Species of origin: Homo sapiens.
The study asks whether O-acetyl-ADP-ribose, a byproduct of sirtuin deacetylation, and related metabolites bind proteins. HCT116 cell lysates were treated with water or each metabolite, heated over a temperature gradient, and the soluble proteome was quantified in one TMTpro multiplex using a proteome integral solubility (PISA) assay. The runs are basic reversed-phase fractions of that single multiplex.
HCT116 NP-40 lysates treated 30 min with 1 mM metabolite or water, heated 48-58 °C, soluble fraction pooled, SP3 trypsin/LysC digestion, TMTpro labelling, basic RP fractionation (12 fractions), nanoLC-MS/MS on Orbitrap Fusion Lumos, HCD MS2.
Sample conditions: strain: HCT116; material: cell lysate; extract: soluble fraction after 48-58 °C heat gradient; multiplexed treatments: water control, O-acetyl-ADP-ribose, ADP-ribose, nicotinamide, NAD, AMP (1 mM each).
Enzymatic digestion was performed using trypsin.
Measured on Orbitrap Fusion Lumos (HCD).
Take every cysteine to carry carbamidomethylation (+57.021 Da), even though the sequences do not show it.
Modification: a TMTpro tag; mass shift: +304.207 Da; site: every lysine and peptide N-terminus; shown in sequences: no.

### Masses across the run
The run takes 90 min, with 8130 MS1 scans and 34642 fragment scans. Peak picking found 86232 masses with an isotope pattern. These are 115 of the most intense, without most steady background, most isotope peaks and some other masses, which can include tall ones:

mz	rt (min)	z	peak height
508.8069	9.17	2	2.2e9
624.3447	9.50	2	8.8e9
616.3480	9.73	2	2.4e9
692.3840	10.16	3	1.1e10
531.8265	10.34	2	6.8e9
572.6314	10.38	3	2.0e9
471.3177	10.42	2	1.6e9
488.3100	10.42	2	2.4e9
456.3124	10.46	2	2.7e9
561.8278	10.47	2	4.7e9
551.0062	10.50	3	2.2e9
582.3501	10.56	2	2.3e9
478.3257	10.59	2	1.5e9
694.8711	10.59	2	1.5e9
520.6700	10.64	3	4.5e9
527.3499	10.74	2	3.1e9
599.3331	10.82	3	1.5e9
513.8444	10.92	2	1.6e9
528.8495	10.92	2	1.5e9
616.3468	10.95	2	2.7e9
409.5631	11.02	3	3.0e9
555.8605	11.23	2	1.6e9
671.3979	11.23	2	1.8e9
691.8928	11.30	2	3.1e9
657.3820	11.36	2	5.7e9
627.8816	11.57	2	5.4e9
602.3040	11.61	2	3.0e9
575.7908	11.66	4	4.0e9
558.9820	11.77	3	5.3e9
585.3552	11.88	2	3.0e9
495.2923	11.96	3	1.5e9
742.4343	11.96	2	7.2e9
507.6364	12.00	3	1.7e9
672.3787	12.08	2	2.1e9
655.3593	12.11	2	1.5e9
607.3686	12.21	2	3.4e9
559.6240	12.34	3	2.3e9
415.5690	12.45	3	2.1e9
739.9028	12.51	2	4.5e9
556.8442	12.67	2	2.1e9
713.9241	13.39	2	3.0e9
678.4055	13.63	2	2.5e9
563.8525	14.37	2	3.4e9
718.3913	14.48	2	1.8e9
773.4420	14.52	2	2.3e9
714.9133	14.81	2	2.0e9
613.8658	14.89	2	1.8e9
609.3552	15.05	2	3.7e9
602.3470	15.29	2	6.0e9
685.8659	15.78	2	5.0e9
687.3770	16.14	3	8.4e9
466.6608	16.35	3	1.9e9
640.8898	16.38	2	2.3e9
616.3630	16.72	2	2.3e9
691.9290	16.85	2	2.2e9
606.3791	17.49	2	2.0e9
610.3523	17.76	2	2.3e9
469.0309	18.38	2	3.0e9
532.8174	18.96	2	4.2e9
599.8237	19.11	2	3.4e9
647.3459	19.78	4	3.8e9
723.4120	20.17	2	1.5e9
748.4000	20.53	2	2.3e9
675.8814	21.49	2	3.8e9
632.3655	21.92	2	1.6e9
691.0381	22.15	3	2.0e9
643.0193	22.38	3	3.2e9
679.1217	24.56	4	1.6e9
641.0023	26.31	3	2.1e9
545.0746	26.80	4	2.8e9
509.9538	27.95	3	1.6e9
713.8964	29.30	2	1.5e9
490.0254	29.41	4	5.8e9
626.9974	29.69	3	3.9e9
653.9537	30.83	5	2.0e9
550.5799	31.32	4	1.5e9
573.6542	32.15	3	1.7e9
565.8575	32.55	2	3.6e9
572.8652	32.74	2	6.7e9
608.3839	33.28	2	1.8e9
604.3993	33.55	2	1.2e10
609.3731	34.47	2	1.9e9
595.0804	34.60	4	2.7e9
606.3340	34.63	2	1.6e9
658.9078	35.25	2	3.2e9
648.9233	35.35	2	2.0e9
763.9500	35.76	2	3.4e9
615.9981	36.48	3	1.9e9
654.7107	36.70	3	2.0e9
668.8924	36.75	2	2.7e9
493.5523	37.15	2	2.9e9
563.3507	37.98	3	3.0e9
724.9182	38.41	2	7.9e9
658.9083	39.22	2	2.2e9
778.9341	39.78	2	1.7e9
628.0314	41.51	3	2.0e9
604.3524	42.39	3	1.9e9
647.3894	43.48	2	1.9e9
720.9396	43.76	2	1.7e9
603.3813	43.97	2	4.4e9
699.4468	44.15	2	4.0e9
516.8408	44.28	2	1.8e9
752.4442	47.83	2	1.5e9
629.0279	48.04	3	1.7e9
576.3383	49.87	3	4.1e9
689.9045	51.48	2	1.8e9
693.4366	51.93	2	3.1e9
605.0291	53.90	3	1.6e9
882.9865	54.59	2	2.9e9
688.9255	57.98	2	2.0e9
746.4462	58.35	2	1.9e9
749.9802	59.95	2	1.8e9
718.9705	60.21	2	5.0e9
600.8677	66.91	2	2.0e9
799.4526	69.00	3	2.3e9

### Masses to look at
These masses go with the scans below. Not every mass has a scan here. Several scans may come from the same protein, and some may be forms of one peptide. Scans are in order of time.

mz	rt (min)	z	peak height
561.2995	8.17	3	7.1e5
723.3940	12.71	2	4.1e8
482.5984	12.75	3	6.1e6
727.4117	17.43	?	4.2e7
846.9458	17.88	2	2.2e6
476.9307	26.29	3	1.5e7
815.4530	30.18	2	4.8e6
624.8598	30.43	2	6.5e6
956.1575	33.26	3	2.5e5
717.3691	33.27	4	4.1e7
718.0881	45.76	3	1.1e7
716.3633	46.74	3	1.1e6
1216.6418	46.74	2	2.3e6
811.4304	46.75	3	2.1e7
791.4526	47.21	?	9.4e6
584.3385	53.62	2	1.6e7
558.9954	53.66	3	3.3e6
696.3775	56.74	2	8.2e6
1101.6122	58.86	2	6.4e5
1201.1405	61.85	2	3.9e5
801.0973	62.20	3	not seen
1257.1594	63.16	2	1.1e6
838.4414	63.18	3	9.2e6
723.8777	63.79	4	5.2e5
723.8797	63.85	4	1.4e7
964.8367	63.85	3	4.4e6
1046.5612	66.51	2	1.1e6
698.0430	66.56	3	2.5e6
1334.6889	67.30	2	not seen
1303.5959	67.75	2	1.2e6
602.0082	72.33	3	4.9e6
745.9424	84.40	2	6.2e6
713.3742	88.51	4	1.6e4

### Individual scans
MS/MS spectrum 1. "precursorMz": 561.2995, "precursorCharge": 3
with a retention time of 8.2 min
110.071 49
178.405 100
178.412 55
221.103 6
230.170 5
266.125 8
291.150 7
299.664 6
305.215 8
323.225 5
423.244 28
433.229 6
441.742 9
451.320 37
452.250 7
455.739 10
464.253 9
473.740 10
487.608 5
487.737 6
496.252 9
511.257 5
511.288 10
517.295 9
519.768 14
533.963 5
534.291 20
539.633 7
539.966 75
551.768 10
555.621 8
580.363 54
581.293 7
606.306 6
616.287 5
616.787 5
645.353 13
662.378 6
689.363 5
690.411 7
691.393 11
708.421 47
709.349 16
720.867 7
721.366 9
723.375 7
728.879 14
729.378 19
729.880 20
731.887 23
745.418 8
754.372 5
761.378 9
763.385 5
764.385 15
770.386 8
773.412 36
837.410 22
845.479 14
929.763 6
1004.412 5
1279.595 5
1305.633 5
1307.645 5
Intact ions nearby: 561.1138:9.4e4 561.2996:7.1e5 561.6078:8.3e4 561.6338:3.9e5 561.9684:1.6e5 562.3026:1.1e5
Best match: M[Oxidation]EQQHQEK
Match confidence: 0.99
Protein: Chromosome-associated kinesin KIF4A (KIF4A, O95239) (or a close relative)
Annotation:
- 110.071: immonium H
- 305.215: whole tag
- 423.244: y4^2
- 451.320: y1
- 452.250: b1
- 487.737: b5^2
- 517.295: b2-CH4SO
- 539.966: prec-CH4SO^3
- 551.768: b6^2
- 555.621: prec-NH3^3
- 580.363: y2
- 581.293: b2
- 616.287: b7^2
- 616.787: b7^2 iso1
- 645.353: b3-CH4SO
- 690.411: y3-H2O
- 691.393: y3-NH3
- 708.421: y3
- 709.349: b3
- 773.412: b4-CH4SO
- 837.410: b4
- 845.479: y4

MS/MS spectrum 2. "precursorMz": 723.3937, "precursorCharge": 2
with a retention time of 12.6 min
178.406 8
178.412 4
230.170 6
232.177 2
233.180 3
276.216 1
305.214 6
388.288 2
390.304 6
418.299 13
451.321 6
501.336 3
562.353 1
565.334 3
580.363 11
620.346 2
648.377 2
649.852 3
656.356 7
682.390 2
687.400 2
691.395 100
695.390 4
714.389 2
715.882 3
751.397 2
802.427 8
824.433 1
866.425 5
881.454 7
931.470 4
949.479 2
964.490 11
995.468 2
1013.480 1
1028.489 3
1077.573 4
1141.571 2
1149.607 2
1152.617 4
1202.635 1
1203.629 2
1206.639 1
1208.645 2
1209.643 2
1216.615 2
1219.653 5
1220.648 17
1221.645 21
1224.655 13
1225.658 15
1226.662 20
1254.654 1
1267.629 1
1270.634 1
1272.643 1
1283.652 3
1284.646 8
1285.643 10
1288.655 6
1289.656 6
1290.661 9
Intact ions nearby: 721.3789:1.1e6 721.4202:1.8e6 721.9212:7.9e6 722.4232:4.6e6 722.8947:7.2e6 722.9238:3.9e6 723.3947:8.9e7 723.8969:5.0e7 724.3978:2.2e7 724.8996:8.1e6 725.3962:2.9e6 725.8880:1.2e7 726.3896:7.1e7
Best match: LM[Oxidation]GEDEK
Match confidence: 0.99
Protein: Prefoldin subunit 2 (PFDN2, Q9UHV9)
Annotation:
- 305.214: whole tag
- 390.304: a1
- 418.299: b1
- 451.321: y1
- 501.336: b2-CH4SO
- 562.353: y2-H2O
- 565.334: b2
- 580.363: y2
- 687.400: b4-CH4SO
- 691.395: prec-CH4SO^2
- 695.390: y3
- 714.389: prec-H2O^2
- 751.397: b4
- 802.427: b5-CH4SO
- 824.433: y4
- 866.425: b5
- 881.454: y5
- 931.470: b6-CH4SO
- 964.490: y6-CH4SO
- 995.468: b6
- 1028.489: y6

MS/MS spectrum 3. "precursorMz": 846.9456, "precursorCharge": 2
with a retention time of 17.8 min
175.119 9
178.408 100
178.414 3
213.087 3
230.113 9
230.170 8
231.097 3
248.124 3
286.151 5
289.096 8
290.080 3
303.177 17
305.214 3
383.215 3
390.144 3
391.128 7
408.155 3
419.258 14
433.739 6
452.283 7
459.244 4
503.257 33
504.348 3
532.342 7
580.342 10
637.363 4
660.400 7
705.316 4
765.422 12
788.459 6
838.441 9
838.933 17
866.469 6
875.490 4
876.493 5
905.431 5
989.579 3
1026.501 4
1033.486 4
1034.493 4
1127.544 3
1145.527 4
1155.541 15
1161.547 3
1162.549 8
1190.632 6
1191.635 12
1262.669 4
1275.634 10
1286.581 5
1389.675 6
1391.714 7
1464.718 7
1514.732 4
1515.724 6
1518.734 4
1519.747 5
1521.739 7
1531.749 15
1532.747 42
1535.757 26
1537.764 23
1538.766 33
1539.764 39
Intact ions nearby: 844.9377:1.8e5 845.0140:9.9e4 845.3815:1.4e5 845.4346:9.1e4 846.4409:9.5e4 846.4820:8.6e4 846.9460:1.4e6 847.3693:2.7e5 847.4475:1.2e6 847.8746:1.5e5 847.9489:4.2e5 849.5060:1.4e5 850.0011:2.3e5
Best match: NLQQSISDAEQR
Match confidence: 0.99
Protein: Keratin, type II cytoskeletal 1 (KRT1, P04264) (or a close relative), a common contaminant
Annotation:
- 175.119: y1
- 286.151: y2-NH3
- 303.177: y2
- 305.214: whole tag
- 419.258: b1
- 503.257: y4
- 504.348: a2
- 532.342: b2
- 660.400: b3
- 705.316: y6
- 788.459: b4
- 875.490: b5
- 876.493: b5 iso1
- 905.431: y8
- 1033.486: y9
- 1034.493: y9 iso1
- 1161.547: y10
- 1190.632: b8

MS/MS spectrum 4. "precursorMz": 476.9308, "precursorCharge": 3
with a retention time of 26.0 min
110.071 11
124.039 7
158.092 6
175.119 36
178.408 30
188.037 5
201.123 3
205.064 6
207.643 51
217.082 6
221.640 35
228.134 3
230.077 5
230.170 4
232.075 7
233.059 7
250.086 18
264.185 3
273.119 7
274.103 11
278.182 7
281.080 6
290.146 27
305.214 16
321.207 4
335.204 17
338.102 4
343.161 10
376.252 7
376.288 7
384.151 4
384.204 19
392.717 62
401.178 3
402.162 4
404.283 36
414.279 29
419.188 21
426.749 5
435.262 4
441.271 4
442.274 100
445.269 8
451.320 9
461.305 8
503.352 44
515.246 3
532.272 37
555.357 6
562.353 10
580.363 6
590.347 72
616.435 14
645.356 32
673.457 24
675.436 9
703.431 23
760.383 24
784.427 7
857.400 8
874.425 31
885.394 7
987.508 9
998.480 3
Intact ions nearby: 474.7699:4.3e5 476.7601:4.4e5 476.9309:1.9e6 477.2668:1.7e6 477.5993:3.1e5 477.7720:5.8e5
Best match: HLNDLLEDR
Match confidence: 0.99
Protein: Chromosome-associated kinesin KIF4A (KIF4A, O95239) (or a close relative)
Annotation:
- 110.071: immonium H
- 158.092: y1-NH3
- 175.119: y1
- 221.640: b1^2
- 228.134: int LN
- 230.077: int ND
- 273.119: y2-NH3
- 278.182: b2^2
- 290.146: y2
- 305.214: whole tag
- 335.204: b3^2
- 343.161: int LND
- 384.204: b4-NH3^2
- 392.717: b4^2
- 401.178: y3-H2O
- 402.162: y3-NH3
- 414.279: a1
- 419.188: y3
- 442.274: b1
- 515.246: y4-NH3
- 532.272: y4
- 555.357: b2
- 645.356: y5
- 760.383: y6
- 784.427: b4
- 857.400: y7-NH3
- 874.425: y7
- 987.508: y8

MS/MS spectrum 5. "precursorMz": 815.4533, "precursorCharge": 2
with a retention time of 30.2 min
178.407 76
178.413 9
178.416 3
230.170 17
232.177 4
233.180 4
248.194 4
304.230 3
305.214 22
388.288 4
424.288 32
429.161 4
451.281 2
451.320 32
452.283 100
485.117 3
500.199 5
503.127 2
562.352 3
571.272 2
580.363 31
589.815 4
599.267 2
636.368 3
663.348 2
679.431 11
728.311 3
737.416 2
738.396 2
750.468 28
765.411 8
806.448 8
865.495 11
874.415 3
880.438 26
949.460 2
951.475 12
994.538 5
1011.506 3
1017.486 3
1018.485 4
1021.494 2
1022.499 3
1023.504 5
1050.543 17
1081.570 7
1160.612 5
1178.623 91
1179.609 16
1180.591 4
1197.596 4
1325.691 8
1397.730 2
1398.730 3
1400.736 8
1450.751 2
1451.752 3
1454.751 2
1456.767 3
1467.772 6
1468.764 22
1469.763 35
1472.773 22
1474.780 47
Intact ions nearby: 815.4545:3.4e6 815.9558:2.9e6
Best match: FPSEDAVEK
Match confidence: 0.99
Protein: E3 SUMO-protein ligase ZNF451 (ZNF451, Q9Y4E5)
Annotation:
- 305.214: whole tag
- 424.288: a1
- 429.161: int PSED
- 451.320: y1
- 452.283: b1
- 500.199: int PSEDA
- 562.352: y2-H2O
- 580.363: y2
- 589.815: y8^2
- 599.267: int PSEDAV
- 636.368: b3
- 679.431: y3
- 737.416: a4
- 750.468: y4
- 765.411: b4
- 806.448: prec-H2O^2
- 865.495: y5
- 880.438: b5
- 951.475: b6
- 994.538: y6
- 1050.543: b7
- 1081.570: y7
- 1160.612: y8-H2O
- 1178.623: y8

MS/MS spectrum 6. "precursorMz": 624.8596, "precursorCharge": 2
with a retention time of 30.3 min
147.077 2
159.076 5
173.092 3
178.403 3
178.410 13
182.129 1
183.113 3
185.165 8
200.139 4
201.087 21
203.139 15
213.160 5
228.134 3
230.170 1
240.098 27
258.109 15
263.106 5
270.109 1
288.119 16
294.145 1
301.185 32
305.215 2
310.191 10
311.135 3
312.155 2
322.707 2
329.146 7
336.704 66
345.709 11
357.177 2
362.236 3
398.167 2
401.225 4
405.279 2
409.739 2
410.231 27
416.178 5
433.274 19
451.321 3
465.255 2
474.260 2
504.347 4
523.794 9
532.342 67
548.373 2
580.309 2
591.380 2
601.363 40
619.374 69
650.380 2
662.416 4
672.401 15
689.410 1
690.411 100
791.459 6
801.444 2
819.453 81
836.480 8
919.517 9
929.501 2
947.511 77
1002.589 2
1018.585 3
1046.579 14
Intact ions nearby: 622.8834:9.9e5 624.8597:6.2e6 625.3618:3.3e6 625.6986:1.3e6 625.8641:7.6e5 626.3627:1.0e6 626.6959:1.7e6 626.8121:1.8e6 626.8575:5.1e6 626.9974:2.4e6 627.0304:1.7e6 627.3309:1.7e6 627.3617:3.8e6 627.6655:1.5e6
Best match: GAVSAEQVIA
Match confidence: 0.99
Protein: Prefoldin subunit 2 (PFDN2, Q9UHV9)
Annotation:
- 159.076: int SA
- 173.092: int AE-CO
- 185.165: int VI-CO
- 200.139: int QV-CO
- 201.087: int AE
- 203.139: y2
- 213.160: int VI
- 228.134: int QV
- 240.098: int EQ-H2O
- 258.109: int EQ
- 270.109: int SAE-H2O
- 288.119: int SAE
- 305.215: whole tag
- 311.135: int AEQ-H2O
- 329.146: int AEQ
- 357.177: int EQV
- 362.236: b1
- 405.279: a2
- 416.178: int SAEQ
- 433.274: b2
- 504.347: a3
- 532.342: b3
- 591.380: a4
- 601.363: b4-H2O
- 619.374: b4
- 662.416: a5
- 672.401: b5-H2O
- 690.411: b5
- 791.459: a6
- 801.444: b6-H2O
- 819.453: b6
- 919.517: a7
- 929.501: b7-H2O
- 947.511: b7
- 1018.585: a8
- 1046.579: b8

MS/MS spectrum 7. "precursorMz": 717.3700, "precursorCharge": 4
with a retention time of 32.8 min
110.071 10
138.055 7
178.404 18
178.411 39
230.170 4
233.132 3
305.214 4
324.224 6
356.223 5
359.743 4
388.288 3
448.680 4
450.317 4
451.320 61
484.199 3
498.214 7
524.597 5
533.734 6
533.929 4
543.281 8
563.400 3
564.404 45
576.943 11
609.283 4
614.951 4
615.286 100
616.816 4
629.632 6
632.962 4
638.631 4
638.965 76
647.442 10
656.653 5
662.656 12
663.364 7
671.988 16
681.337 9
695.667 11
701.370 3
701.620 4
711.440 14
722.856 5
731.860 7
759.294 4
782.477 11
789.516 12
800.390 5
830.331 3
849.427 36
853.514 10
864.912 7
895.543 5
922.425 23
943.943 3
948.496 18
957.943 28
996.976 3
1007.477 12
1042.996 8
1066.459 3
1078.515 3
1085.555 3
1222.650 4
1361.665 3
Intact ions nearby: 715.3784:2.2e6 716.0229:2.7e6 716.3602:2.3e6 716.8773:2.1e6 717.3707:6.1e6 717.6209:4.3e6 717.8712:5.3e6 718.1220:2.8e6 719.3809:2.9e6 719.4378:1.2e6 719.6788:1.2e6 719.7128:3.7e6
Best match: ATGEADVHFETHEDAVAAM[Oxidation]LK
Match confidence: 0.99
Protein: G-rich sequence factor 1 (GRSF1, Q12849)
Annotation:
- 110.071: immonium H
- 305.214: whole tag
- 324.224: y3-CH4SO^2
- 356.223: y3^2
- 451.320: y1
- 533.929: b12^3
- 543.281: b8^2
- 564.404: y2
- 576.943: b13^3
- 615.286: b14^3
- 616.816: b9^2
- 638.965: b15^3
- 647.442: y3-CH4SO
- 663.364: b4
- 671.988: b16^3
- 681.337: b10^2
- 695.667: b17^3
- 701.370: prec-CH4SO^4
- 701.620: prec-CH4SO^4 iso1
- 711.440: y3
- 722.856: b11-H2O^2
- 731.860: b11^2
- 782.477: y4
- 789.516: y5-CH4SO
- 800.390: b12^2
- 849.427: b6
- 853.514: y5
- 864.912: b13^2
- 922.425: b14^2
- 948.496: b7
- 957.943: b15^2
- 1007.477: b16^2
- 1042.996: b17^2
- 1078.515: b18^2
- 1085.555: b8
- 1361.665: b10

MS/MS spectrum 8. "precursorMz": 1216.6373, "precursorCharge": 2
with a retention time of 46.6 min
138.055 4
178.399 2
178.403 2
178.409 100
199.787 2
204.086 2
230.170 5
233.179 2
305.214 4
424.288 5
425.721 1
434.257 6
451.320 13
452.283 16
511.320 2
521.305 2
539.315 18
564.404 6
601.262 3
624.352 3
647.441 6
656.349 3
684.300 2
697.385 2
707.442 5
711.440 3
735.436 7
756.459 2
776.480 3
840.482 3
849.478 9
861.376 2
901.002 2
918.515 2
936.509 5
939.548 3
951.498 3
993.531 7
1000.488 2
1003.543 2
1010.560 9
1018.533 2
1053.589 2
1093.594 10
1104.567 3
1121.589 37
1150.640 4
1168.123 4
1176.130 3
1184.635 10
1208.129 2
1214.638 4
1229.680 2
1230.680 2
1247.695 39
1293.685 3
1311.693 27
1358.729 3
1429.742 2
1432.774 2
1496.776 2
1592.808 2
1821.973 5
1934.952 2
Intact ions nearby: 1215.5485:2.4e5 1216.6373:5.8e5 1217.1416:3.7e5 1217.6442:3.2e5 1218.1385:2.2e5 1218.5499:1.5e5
Best match: FSPVNSGQPPNYEM[Oxidation]LK
Match confidence: 0.99
Protein: Interferon-induced transmembrane protein 3 (IFITM3, Q01628) (or a close relative)
Annotation:
- 305.214: whole tag
- 424.288: a1
- 451.320: y1
- 452.283: b1
- 511.320: a2
- 521.305: b2-H2O
- 539.315: b2
- 564.404: y2
- 601.262: int PPNYE
- 624.352: y8-CH4SO^2
- 647.441: y3-CH4SO
- 656.349: y8^2
- 707.442: a4
- 711.440: y3
- 735.436: b4
- 776.480: y4-CH4SO
- 840.482: y4
- 849.478: b5
- 936.509: b6
- 939.548: y5-CH4SO
- 993.531: b7
- 1003.543: y5
- 1053.589: y6-CH4SO
- 1093.594: a8
- 1104.567: b8-NH3
- 1121.589: b8
- 1150.640: y7-CH4SO
- 1184.635: prec-CH4SO^2
- 1208.129: prec-NH3^2
- 1214.638: y7
- 1247.695: y8-CH4SO
- 1293.685: y8-H2O
- 1311.693: y8
- 1429.742: b11
- 1432.774: y10-CH4SO
- 1496.776: y10
- 1592.808: b12

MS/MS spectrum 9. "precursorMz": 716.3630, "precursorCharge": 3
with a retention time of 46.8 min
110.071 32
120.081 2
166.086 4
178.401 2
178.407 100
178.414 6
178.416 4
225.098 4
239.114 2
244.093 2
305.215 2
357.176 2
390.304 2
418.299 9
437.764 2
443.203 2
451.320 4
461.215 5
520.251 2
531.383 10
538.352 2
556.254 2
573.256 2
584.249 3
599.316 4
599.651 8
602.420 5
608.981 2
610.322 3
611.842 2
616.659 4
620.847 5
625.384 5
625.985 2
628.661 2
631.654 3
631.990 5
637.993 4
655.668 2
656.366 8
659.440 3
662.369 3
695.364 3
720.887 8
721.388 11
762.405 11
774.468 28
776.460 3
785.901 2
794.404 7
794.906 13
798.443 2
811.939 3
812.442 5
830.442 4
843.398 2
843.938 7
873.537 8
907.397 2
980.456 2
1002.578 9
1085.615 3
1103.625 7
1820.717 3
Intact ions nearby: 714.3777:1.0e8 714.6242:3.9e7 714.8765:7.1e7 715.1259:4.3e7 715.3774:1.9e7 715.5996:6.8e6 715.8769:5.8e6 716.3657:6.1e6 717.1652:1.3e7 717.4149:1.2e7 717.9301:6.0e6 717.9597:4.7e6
Best match: ILAGDVETHAEM[Oxidation]VHSAF
Match confidence: 0.99
Protein: Adenylyl cyclase-associated protein 2 (CAP2, P40123)
Annotation:
- 110.071: immonium H
- 120.081: immonium F
- 166.086: y1
- 225.098: int HS
- 239.114: int TH
- 244.093: int AGD
- 305.215: whole tag
- 357.176: int LAGD
- 390.304: a1
- 418.299: b1
- 443.203: y4-H2O
- 461.215: y4
- 531.383: b2
- 573.256: y10^2
- 602.420: b3
- 611.842: b9-H2O^2
- 620.847: b9^2
- 656.366: b10^2
- 659.440: b4
- 720.887: b11^2
- 721.388: b11^2 iso1
- 774.468: b5
- 794.404: b12^2
- 794.906: b12^2 iso1
- 843.398: y8-CH4SO
- 843.938: b13^2
- 873.537: b6
- 907.397: y8
- 980.456: y9-CH4SO
- 1002.578: b7
- 1085.615: b8-H2O
- 1103.625: b8

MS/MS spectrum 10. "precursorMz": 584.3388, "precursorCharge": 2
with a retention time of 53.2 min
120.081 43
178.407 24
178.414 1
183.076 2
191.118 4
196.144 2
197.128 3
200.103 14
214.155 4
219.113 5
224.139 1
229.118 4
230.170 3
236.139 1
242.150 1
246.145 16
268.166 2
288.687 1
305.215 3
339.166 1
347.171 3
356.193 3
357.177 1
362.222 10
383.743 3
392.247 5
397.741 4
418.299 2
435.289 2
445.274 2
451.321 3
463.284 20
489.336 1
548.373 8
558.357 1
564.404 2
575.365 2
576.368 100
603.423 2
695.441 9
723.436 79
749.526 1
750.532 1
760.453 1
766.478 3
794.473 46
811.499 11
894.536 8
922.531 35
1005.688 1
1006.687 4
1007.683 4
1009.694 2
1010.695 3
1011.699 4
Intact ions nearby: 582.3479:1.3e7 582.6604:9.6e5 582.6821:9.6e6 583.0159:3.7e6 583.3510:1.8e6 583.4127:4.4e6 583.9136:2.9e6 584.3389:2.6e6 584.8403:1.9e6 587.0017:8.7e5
Best match: SALFAQLN
Match confidence: 0.99
Protein: Adenylyl cyclase-associated protein 2 (CAP2, P40123)
Annotation:
- 120.081: immonium F
- 191.118: int FA-CO
- 200.103: int AQ
- 214.155: int QL-CO
- 219.113: int FA
- 229.118: y2-NH3
- 242.150: int QL
- 246.145: y2
- 305.215: whole tag
- 347.171: int FAQ
- 356.193: y3-H2O
- 357.177: y3-NH3
- 392.247: b1
- 435.289: a2
- 445.274: b2-H2O
- 463.284: b2
- 548.373: a3
- 558.357: b3-H2O
- 576.368: b3
- 695.441: a4
- 723.436: b4
- 766.478: a5
- 794.473: b5
- 894.536: a6
- 922.531: b6

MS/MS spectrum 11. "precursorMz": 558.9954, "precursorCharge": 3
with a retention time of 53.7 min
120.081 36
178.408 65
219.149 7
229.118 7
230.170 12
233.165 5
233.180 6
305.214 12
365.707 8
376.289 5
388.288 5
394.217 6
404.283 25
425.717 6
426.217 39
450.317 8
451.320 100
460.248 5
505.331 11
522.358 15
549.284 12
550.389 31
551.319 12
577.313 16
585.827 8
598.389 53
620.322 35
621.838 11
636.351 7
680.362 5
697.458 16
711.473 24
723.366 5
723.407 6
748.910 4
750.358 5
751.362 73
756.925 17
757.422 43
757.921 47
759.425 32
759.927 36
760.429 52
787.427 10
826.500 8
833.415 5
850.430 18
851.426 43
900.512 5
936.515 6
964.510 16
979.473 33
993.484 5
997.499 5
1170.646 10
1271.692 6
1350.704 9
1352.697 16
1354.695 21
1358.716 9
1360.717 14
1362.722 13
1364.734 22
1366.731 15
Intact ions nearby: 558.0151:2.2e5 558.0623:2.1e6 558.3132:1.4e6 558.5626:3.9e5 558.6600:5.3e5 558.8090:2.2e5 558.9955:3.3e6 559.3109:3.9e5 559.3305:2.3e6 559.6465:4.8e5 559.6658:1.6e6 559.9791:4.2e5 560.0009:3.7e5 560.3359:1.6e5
Best match: VM[Oxidation]ENGLLFK
Match confidence: 0.99
Protein: Glycerol-3-phosphate dehydrogenase 1-like protein (GPD1L, Q8N335)
Annotation:
- 120.081: immonium F
- 305.214: whole tag
- 376.289: a1
- 404.283: b1
- 451.320: y1
- 551.319: b2
- 598.389: y2
- 636.351: y8^2
- 680.362: b3
- 711.473: y3
- 787.427: b5-CH4SO
- 833.415: b5-H2O
- 851.426: b5
- 900.512: b6-CH4SO
- 936.515: a6
- 964.510: b6
- 1271.692: y8

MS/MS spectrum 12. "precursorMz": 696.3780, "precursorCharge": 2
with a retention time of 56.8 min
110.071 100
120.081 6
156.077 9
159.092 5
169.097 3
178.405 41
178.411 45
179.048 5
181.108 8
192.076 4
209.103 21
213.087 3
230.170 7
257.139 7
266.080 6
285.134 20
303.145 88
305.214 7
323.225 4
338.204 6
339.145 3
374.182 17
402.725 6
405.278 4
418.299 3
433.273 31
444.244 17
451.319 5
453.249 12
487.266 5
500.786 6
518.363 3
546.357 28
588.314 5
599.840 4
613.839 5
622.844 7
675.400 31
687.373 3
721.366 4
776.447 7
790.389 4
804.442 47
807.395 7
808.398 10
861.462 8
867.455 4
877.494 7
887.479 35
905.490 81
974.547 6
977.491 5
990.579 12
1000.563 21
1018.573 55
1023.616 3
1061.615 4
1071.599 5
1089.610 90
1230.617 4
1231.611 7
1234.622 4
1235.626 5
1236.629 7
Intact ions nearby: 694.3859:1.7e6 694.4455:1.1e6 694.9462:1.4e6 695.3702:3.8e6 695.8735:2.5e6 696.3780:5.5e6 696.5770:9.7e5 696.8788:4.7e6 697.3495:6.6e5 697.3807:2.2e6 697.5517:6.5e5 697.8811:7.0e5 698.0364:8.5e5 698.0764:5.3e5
Best match: QIEETLAHF
Match confidence: 0.99
Protein: Hexokinase-1 (HK1, P19367)
Annotation:
- 110.071: immonium H
- 120.081: immonium F
- 181.108: int AH-CO
- 209.103: int AH
- 285.134: y2-H2O
- 303.145: y2
- 305.214: whole tag
- 374.182: y3
- 405.278: a1
- 433.273: b1
- 487.266: y4
- 518.363: a2
- 546.357: b2
- 588.314: y5
- 613.839: b8^2
- 675.400: b3
- 687.373: prec-H2O^2
- 776.447: a4
- 804.442: b4
- 877.494: a5
- 887.479: b5-H2O
- 905.490: b5
- 990.579: a6
- 1000.563: b6-H2O
- 1018.573: b6
- 1061.615: a7
- 1071.599: b7-H2O
- 1089.610: b7

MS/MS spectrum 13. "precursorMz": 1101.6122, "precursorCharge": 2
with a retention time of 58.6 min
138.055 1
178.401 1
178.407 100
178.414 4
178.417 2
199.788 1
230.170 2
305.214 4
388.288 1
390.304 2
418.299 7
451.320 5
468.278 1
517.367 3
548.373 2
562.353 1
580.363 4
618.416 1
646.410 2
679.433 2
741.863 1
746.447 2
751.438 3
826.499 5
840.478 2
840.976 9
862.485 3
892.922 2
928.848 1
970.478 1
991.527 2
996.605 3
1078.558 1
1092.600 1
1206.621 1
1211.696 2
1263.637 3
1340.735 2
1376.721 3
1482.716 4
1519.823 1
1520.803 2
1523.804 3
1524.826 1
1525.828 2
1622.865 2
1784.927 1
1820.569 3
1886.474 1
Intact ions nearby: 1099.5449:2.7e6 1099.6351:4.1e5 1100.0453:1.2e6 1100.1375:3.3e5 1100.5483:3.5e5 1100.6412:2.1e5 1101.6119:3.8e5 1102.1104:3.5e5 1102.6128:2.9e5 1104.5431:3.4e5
Best match: IVETDESQGIFVEK
Match confidence: 0.99
Protein: Adhesion G protein-coupled receptor A3 (ADGRA3, Q8IWK6)
Annotation:
- 305.214: whole tag
- 390.304: a1
- 418.299: b1
- 451.320: y1
- 517.367: b2
- 562.353: y2-H2O
- 580.363: y2
- 618.416: a3
- 646.410: b3
- 679.433: y3
- 826.499: y4
- 862.485: b5
- 991.527: b6
- 996.605: y6
- 1078.558: b7
- 1092.600: prec-H2O^2
- 1206.621: b8
- 1211.696: y8
- 1263.637: b9
- 1340.735: y9
- 1376.721: b10
- 1523.804: b11
- 1622.865: b12
- 1784.927: y13

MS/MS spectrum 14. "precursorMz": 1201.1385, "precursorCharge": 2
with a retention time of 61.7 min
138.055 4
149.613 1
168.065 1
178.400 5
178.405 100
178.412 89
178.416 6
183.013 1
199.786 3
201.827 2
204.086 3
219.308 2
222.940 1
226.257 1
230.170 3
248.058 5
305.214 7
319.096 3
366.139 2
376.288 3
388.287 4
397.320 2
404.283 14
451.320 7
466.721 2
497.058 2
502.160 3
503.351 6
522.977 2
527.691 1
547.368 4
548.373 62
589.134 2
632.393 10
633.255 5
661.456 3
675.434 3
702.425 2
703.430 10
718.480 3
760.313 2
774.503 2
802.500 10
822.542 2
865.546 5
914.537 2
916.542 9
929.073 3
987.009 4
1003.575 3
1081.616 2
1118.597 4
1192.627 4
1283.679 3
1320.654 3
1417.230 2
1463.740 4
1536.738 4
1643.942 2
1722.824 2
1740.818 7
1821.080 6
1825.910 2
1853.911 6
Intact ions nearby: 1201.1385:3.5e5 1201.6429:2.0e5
Best match: VVEAVNSDSDSEFGIPK
Match confidence: 0.99
Protein: DNA topoisomerase 2-beta (TOP2B, Q02880)
Annotation:
- 305.214: whole tag
- 376.288: a1
- 404.283: b1
- 451.320: y1
- 503.351: b2
- 548.373: y2
- 632.393: b3
- 661.456: y3
- 675.434: a4
- 703.430: b4
- 718.480: y4
- 774.503: a5
- 802.500: b5
- 865.546: y5
- 916.542: b6
- 1003.575: b7
- 1081.616: y7
- 1118.597: b8
- 1192.627: prec-NH3^2
- 1283.679: y9
- 1320.654: b10
- 1536.738: b12
- 1722.824: b14-H2O
- 1740.818: b14
- 1825.910: a15
- 1853.911: b15

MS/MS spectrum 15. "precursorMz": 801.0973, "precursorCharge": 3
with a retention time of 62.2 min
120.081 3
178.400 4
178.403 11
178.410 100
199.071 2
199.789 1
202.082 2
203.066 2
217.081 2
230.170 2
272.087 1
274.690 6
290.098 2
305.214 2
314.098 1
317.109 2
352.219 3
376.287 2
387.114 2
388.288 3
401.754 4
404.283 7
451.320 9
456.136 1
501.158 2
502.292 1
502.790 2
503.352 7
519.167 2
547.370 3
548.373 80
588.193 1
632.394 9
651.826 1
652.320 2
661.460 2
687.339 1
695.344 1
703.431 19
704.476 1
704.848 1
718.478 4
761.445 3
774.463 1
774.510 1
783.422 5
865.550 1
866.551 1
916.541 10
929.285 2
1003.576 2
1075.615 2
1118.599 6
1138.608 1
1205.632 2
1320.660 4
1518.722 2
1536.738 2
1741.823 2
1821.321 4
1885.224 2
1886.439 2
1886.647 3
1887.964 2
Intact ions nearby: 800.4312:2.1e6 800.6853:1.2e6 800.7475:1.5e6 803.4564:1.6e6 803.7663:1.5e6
The same neutral mass as scan 14, at another charge and at about the same time. Recurring here: that scan's b8, b10, b12, y1, y2, y3, y4 and y5.
Best match: VVEAVNSDSDSEFGIPK
Match confidence: 0.99
Protein: DNA topoisomerase 2-beta (TOP2B, Q02880)
Annotation:
- 120.081: immonium F
- 199.071: int SE-H2O
- 202.082: int NS
- 203.066: int SD
- 217.081: int SE
- 272.087: int SDS-H2O
- 274.690: y2^2
- 290.098: int SDS
- 305.214: whole tag
- 317.109: int NSD
- 376.287: a1
- 404.283: b1
- 451.320: y1
- 503.352: b2
- 548.373: y2
- 632.394: b3
- 661.460: y3
- 703.431: b4
- 718.478: y4
- 865.550: y5
- 916.541: b6
- 1003.576: b7
- 1118.599: b8
- 1205.632: b9
- 1320.660: b10
- 1518.722: b12-H2O
- 1536.738: b12

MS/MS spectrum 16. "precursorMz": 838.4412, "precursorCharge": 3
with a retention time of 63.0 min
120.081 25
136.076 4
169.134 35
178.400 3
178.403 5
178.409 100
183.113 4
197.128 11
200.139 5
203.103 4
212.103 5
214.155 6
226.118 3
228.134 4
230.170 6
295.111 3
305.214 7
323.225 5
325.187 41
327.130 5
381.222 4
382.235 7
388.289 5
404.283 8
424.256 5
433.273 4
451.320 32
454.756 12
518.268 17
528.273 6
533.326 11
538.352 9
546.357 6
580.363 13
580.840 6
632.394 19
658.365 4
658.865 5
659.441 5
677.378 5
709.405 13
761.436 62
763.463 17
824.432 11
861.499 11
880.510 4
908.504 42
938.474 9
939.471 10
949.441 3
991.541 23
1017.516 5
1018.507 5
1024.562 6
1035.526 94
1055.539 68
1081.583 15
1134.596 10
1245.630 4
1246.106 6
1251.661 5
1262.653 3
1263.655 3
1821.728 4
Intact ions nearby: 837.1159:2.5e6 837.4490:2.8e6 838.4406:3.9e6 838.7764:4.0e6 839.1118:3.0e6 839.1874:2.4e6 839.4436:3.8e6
Best match: VEVEFM[Oxidation]PVQVPNDEEK
Match confidence: 0.99
Protein: Lysophosphatidylcholine acyltransferase 2 (LPCAT2, Q7L5N7)
Annotation:
- 120.081: immonium F
- 169.134: int PV-CO
- 197.128: int PV
- 200.139: int VQ-CO
- 212.103: int PN
- 228.134: int VQ
- 295.111: int FM[Oxidation]
- 305.214: whole tag
- 325.187: int PVQ
- 327.130: int PND
- 404.283: b1
- 424.256: int PVQV
- 451.320: y1
- 518.268: y6^2
- 533.326: b2
- 580.363: y2
- 632.394: b3
- 709.405: y3
- 761.436: b4
- 824.432: y4
- 880.510: a5
- 908.504: b5
- 938.474: y5
- 939.471: y5 iso1
- 991.541: b6-CH4SO
- 1017.516: y6-H2O
- 1018.507: y6-NH3
- 1035.526: y6
- 1055.539: b6
- 1134.596: y7
- 1245.630: y8-NH3
- 1251.661: b8
- 1262.653: y8
- 1263.655: y8 iso1

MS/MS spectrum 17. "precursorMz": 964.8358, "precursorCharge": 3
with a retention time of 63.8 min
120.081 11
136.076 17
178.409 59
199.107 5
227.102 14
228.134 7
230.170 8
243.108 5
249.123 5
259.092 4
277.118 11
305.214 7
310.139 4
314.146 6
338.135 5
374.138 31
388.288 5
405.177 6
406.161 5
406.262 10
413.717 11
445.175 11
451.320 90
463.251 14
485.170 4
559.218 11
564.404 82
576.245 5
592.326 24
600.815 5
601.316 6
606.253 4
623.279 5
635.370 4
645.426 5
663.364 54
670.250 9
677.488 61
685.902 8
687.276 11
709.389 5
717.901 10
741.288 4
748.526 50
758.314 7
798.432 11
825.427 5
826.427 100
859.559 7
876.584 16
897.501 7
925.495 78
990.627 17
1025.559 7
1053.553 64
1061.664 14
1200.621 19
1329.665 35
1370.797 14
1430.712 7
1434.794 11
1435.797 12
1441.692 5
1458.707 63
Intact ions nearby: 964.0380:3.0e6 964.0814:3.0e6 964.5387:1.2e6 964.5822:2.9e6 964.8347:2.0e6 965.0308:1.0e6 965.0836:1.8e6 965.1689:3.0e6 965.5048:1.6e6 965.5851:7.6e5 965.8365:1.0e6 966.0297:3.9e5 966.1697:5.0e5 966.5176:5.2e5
Best match: TGEAYVQFEEPEM[Oxidation]ANQALLK
Match confidence: 0.99
Protein: G-rich sequence factor 1 (GRSF1, Q12849)
Annotation:
- 120.081: immonium F
- 136.076: immonium Y
- 199.107: int EP-CO
- 227.102: int EP
- 228.134: int VQ
- 243.108: int NQ
- 249.123: int FE-CO
- 259.092: int EE
- 277.118: int FE
- 305.214: whole tag
- 314.146: int ANQ
- 374.138: int PEM[Oxidation]
- 405.177: int QFE
- 406.161: int FEE
- 406.262: b1
- 445.175: int PEM[Oxidation]A
- 451.320: y1
- 559.218: int PEM[Oxidation]AN
- 564.404: y2
- 592.326: b3
- 635.370: a4
- 663.364: b4
- 677.488: y3
- 685.902: y10-CH4SO^2
- 687.276: int PEM[Oxidation]ANQ
- 709.389: y10-NH3^2
- 717.901: y10^2
- 748.526: y4
- 798.432: a5
- 826.427: b5
- 859.559: y5-NH3
- 876.584: y5
- 897.501: a6
- 925.495: b6
- 990.627: y6
- 1025.559: a7
- 1053.553: b7
- 1061.664: y7
- 1200.621: b8
- 1329.665: b9
- 1370.797: y10-CH4SO
- 1430.712: a10
- 1434.794: y10
- 1435.797: y10 iso1
- 1441.692: b10-NH3
- 1458.707: b10

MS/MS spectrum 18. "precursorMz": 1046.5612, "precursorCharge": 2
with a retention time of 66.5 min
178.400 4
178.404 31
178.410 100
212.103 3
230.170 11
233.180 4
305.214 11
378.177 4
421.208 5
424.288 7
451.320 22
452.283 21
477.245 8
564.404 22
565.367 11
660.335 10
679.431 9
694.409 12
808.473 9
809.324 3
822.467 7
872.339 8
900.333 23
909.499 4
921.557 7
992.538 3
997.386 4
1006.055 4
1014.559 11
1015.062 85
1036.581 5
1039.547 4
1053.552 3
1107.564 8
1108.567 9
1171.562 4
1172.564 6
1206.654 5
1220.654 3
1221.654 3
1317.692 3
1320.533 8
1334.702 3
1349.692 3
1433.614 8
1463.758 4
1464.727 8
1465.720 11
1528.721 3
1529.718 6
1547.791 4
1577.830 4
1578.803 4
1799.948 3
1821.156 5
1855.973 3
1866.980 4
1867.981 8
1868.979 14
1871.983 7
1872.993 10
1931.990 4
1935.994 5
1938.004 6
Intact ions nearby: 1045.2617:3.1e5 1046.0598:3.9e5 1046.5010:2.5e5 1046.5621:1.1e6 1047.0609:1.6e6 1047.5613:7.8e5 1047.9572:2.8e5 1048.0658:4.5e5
Best match: FLEQSM[Oxidation]DIEDLK
Match confidence: 0.99
Protein: Chromosome-associated kinesin KIF4A (KIF4A, O95239) (or a close relative)
Annotation:
- 305.214: whole tag
- 424.288: a1
- 451.320: y1
- 452.283: b1
- 564.404: y2
- 565.367: b2
- 679.431: y3
- 694.409: b3
- 808.473: y4
- 822.467: b4
- 909.499: b5
- 921.557: y5
- 992.538: b6-CH4SO
- 1014.559: prec-CH4SO^2
- 1036.581: y6
- 1107.564: b7-CH4SO
- 1108.567: b7-CH4SO iso1
- 1171.562: b7
- 1172.564: b7 iso1
- 1206.654: y8-CH4SO
- 1220.654: b8-CH4SO
- 1221.654: b8-CH4SO iso1
- 1349.692: b9-CH4SO
- 1463.758: y10-CH4SO
- 1464.727: b10-CH4SO
- 1465.720: b10-CH4SO iso1
- 1528.721: b10

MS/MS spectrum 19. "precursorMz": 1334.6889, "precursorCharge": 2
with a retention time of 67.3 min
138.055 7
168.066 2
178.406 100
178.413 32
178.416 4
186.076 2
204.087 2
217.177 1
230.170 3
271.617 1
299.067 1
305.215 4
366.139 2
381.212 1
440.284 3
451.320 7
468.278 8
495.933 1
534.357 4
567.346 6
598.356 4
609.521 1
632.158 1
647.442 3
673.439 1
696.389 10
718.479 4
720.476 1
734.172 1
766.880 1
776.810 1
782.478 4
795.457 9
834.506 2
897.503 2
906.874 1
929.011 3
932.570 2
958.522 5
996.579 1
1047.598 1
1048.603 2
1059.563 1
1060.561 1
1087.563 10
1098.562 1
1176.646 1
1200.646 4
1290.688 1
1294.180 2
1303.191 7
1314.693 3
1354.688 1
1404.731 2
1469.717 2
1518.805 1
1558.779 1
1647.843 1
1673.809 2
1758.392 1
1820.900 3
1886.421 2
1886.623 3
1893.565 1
Best match: YVEVYEINNEDVDALM[Oxidation]K
Match confidence: 0.99
Protein: G-rich sequence factor 1 (GRSF1, Q12849)
Annotation:
- 305.215: whole tag
- 440.284: a1
- 451.320: y1
- 468.278: b1
- 534.357: y2-CH4SO
- 567.346: b2
- 598.356: y2
- 647.442: y3-CH4SO
- 696.389: b3
- 718.479: y4-CH4SO
- 782.478: y4
- 795.457: b4
- 897.503: y5
- 932.570: y6-CH4SO
- 958.522: b5
- 996.579: y6
- 1047.598: y7-CH4SO
- 1048.603: y7-CH4SO iso1
- 1059.563: a6
- 1060.561: a6 iso1
- 1087.563: b6
- 1176.646: y8-CH4SO
- 1200.646: b7
- 1290.688: y9-CH4SO
- 1314.693: b8
- 1354.688: y9
- 1404.731: y10-CH4SO

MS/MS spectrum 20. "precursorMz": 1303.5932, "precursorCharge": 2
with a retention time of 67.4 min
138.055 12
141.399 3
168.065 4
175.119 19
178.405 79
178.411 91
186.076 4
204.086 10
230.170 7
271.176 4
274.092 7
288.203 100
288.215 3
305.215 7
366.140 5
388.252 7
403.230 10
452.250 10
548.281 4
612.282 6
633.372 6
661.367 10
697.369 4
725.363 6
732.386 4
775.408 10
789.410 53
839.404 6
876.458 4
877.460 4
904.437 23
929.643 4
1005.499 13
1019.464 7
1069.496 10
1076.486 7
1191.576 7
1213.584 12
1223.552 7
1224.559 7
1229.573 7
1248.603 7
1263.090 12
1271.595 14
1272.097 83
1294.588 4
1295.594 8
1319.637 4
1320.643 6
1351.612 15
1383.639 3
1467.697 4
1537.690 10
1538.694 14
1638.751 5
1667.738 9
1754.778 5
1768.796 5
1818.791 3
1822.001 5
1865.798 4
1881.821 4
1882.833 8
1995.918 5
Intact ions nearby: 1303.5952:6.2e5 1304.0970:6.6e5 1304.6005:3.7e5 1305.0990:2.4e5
Best match: M[Oxidation]CINTEWGAFGDDGSLEDIR
Match confidence: 0.99
Protein: Hexokinase-1 (HK1, P19367)
Annotation:
- 175.119: y1
- 271.176: y2-NH3
- 288.203: y2
- 305.215: whole tag
- 403.230: y3
- 452.250: b1
- 548.281: b2-CH4SO
- 612.282: b2
- 661.367: b3-CH4SO
- 697.369: a3
- 725.363: b3
- 732.386: y6
- 775.408: b4-CH4SO
- 789.410: y7
- 839.404: b4
- 876.458: b5-CH4SO
- 904.437: y8
- 1005.499: b6-CH4SO
- 1019.464: y9
- 1069.496: b6
- 1076.486: y10
- 1191.576: b7-CH4SO
- 1223.552: y11
- 1224.559: y11 iso1
- 1248.603: b8-CH4SO
- 1271.595: prec-CH4SO^2
- 1294.588: y12
- 1319.637: b9-CH4SO
- 1320.643: b9-CH4SO iso1
- 1351.612: y13
- 1383.639: b9
- 1537.690: y14
- 1538.694: y14 iso1
- 1638.751: b12-CH4SO
- 1881.821: y17
- 1882.833: y17 iso1

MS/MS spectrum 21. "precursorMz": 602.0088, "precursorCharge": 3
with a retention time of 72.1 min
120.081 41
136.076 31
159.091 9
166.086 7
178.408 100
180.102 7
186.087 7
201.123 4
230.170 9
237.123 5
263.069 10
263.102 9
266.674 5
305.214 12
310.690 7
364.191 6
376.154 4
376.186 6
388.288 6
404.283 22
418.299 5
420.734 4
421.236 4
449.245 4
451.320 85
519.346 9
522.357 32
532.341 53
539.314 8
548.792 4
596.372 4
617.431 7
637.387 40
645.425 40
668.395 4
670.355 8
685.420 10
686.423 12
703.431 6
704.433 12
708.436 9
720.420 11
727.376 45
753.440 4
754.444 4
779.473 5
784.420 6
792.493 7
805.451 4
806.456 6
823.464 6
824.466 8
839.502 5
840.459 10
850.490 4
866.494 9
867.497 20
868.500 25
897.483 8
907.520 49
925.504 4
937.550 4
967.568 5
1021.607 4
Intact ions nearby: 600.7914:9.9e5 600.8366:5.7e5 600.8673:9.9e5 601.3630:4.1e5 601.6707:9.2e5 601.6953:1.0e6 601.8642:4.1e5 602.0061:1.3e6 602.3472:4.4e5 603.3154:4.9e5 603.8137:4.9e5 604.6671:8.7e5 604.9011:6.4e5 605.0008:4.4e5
Best match: VQIFDLM[Oxidation]DAK
Match confidence: 0.99
Protein: Serine/threonine-protein kinase Nek7 (NEK7, Q8TDX7)
Annotation:
- 120.081: immonium F
- 263.069: int M[Oxidation]D
- 263.102: int FD
- 305.214: whole tag
- 376.154: int DLM[Oxidation]
- 376.186: int IFD
- 404.283: b1
- 451.320: y1
- 522.357: y2
- 532.341: b2
- 617.431: a3
- 637.387: y3
- 645.425: b3
- 720.420: y4-CH4SO
- 784.420: y4
- 792.493: b4
- 907.520: b5

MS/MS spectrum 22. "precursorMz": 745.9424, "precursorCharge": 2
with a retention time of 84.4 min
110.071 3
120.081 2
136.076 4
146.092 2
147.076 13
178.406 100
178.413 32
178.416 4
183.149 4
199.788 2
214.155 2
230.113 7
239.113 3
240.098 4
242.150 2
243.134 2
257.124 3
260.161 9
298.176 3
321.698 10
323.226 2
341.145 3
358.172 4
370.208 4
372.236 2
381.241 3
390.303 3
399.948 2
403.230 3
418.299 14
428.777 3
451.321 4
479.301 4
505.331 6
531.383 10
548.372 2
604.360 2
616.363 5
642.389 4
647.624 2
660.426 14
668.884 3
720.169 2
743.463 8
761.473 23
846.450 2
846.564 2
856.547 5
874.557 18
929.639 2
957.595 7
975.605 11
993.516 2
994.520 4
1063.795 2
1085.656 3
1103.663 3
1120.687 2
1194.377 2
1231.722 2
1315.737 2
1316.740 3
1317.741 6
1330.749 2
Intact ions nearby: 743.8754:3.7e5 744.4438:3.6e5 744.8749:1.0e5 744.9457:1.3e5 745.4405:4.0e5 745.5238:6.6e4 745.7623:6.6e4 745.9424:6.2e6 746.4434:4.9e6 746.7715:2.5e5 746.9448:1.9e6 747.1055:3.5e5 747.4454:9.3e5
Best match: IIETLTQQLQ
Match confidence: 0.99
Protein: Prefoldin subunit 2 (PFDN2, Q9UHV9)
Annotation:
- 147.076: y1
- 242.150: y2-H2O
- 243.134: y2-NH3
- 260.161: y2
- 358.172: int TQQ
- 370.208: y3-H2O
- 390.303: a1
- 418.299: b1
- 531.383: b2
- 660.426: b3
- 743.463: b4-H2O
- 761.473: b4
- 846.564: a5
- 856.547: b5-H2O
- 874.557: b5
- 957.595: b6-H2O
- 975.605: b6
- 1085.656: b7-H2O
- 1103.663: b7
- 1231.722: b8

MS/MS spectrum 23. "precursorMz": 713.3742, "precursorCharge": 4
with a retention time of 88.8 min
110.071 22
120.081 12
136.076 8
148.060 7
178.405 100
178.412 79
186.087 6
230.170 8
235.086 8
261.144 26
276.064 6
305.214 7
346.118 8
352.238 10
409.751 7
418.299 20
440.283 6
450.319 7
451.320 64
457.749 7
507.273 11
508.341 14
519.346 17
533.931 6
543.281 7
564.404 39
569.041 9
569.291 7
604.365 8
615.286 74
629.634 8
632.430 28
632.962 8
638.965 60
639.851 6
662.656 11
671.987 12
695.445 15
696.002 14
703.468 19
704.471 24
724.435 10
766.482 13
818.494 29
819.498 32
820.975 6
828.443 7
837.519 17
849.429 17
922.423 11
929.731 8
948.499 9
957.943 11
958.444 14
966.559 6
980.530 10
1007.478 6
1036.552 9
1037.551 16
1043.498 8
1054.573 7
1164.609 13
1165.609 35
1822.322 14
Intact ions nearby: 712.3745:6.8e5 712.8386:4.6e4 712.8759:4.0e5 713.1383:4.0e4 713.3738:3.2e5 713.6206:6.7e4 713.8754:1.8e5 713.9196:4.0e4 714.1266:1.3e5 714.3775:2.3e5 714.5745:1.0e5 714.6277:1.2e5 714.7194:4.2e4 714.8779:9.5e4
Relative to scan 7, this peptide measures about 15.98 Da lighter. Recurring here: scan 7's b14^2, b14^3, b15^2, b15^3, b16^2, b16^3, y1 and y2. Shifted by that mass: that scan's y3 to 695.445, y4 to 766.482, y5 to 837.519.
Best match: ATGEADVHFETHEDAVAAMLK
Match confidence: 0.90
Protein: G-rich sequence factor 1 (GRSF1, Q12849)
Annotation:
- 110.071: immonium H
- 120.081: immonium F
- 305.214: whole tag
- 451.320: y1
- 533.931: b12^3
- 543.281: b8^2
- 564.404: y2
- 615.286: b14^3
- 638.965: b15^3
- 671.987: b16^3
- 695.445: y3
- 766.482: y4
- 837.519: y5
- 849.429: b6
- 922.423: b14^2
- 948.499: b7
- 957.943: b15^2
- 958.444: b15^2 iso1
- 1007.478: b16^2

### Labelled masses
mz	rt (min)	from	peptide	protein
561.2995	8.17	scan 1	M[Oxidation]EQQHQEK	KIF4A (or a close relative)
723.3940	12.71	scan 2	LM[Oxidation]GEDEK	PFDN2
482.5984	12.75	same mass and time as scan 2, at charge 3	LM[Oxidation]GEDEK	PFDN2
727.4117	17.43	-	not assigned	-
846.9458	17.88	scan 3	NLQQSISDAEQR	KRT1 (or a close relative), a contaminant
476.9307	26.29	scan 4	HLNDLLEDR	KIF4A (or a close relative)
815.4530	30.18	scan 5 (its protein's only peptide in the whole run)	FPSEDAVEK	ZNF451 (rests on one peptide)
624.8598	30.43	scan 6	GAVSAEQVIA	PFDN2
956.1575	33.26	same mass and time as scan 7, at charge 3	ATGEADVHFETHEDAVAAM[Oxidation]LK	GRSF1
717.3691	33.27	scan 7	ATGEADVHFETHEDAVAAM[Oxidation]LK	GRSF1
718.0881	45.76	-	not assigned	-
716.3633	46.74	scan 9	ILAGDVETHAEM[Oxidation]VHSAF	CAP2
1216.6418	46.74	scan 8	FSPVNSGQPPNYEM[Oxidation]LK	IFITM3 (or a close relative)
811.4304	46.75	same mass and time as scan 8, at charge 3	FSPVNSGQPPNYEM[Oxidation]LK	IFITM3 (or a close relative)
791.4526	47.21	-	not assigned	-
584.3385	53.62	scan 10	SALFAQLN	CAP2
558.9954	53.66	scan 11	VM[Oxidation]ENGLLFK	GPD1L
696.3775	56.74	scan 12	QIEETLAHF	HK1
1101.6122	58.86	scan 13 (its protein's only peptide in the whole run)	IVETDESQGIFVEK	ADGRA3 (rests on one peptide)
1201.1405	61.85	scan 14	VVEAVNSDSDSEFGIPK	TOP2B
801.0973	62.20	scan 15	VVEAVNSDSDSEFGIPK	TOP2B
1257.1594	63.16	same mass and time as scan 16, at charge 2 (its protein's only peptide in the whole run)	VEVEFM[Oxidation]PVQVPNDEEK	LPCAT2 (rests on one peptide)
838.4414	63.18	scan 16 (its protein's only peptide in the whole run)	VEVEFM[Oxidation]PVQVPNDEEK	LPCAT2 (rests on one peptide)
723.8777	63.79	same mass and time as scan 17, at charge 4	TGEAYVQFEEPEM[Oxidation]ANQALLK	GRSF1
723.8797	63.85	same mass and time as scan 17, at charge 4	TGEAYVQFEEPEM[Oxidation]ANQALLK	GRSF1
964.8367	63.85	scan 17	TGEAYVQFEEPEM[Oxidation]ANQALLK	GRSF1
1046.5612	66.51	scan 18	FLEQSM[Oxidation]DIEDLK	KIF4A (or a close relative)
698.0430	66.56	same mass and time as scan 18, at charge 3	FLEQSM[Oxidation]DIEDLK	KIF4A (or a close relative)
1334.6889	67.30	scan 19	YVEVYEINNEDVDALM[Oxidation]K	GRSF1
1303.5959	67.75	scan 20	M[Oxidation]CINTEWGAFGDDGSLEDIR	HK1
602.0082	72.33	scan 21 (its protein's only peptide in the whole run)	VQIFDLM[Oxidation]DAK	NEK7 (rests on one peptide)
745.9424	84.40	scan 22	IIETLTQQLQ	PFDN2
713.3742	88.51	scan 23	ATGEADVHFETHEDAVAAMLK	GRSF1

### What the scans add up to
- Scans 1, 4 and 18: 3 peptides of Chromosome-associated kinesin KIF4A (KIF4A, O95239). These scans cover residues 763-771, 923-930 and 1034-1045 of its 1232 residues. Each could also come from a close relative.
- Scans 2, 6 and 22: 3 peptides of Prefoldin subunit 2 (PFDN2, Q9UHV9). These scans cover residues 19-28, 100-109 and 126-132 of its 154 residues.
- Scans 7, 17, 19 and 23: 3 peptides of G-rich sequence factor 1 (GRSF1, Q12849). These scans cover residues 221-237, 290-309 and 439-459 of its 480 residues.
- Scans 9 and 10: 2 peptides of Adenylyl cyclase-associated protein 2 (CAP2, P40123). These scans cover residues 66-82 and 261-268 of its 477 residues.
- Scans 12 and 20: 2 peptides of Hexokinase-1 (HK1, P19367). These scans cover residues 255-274 and 469-477 of its 917 residues.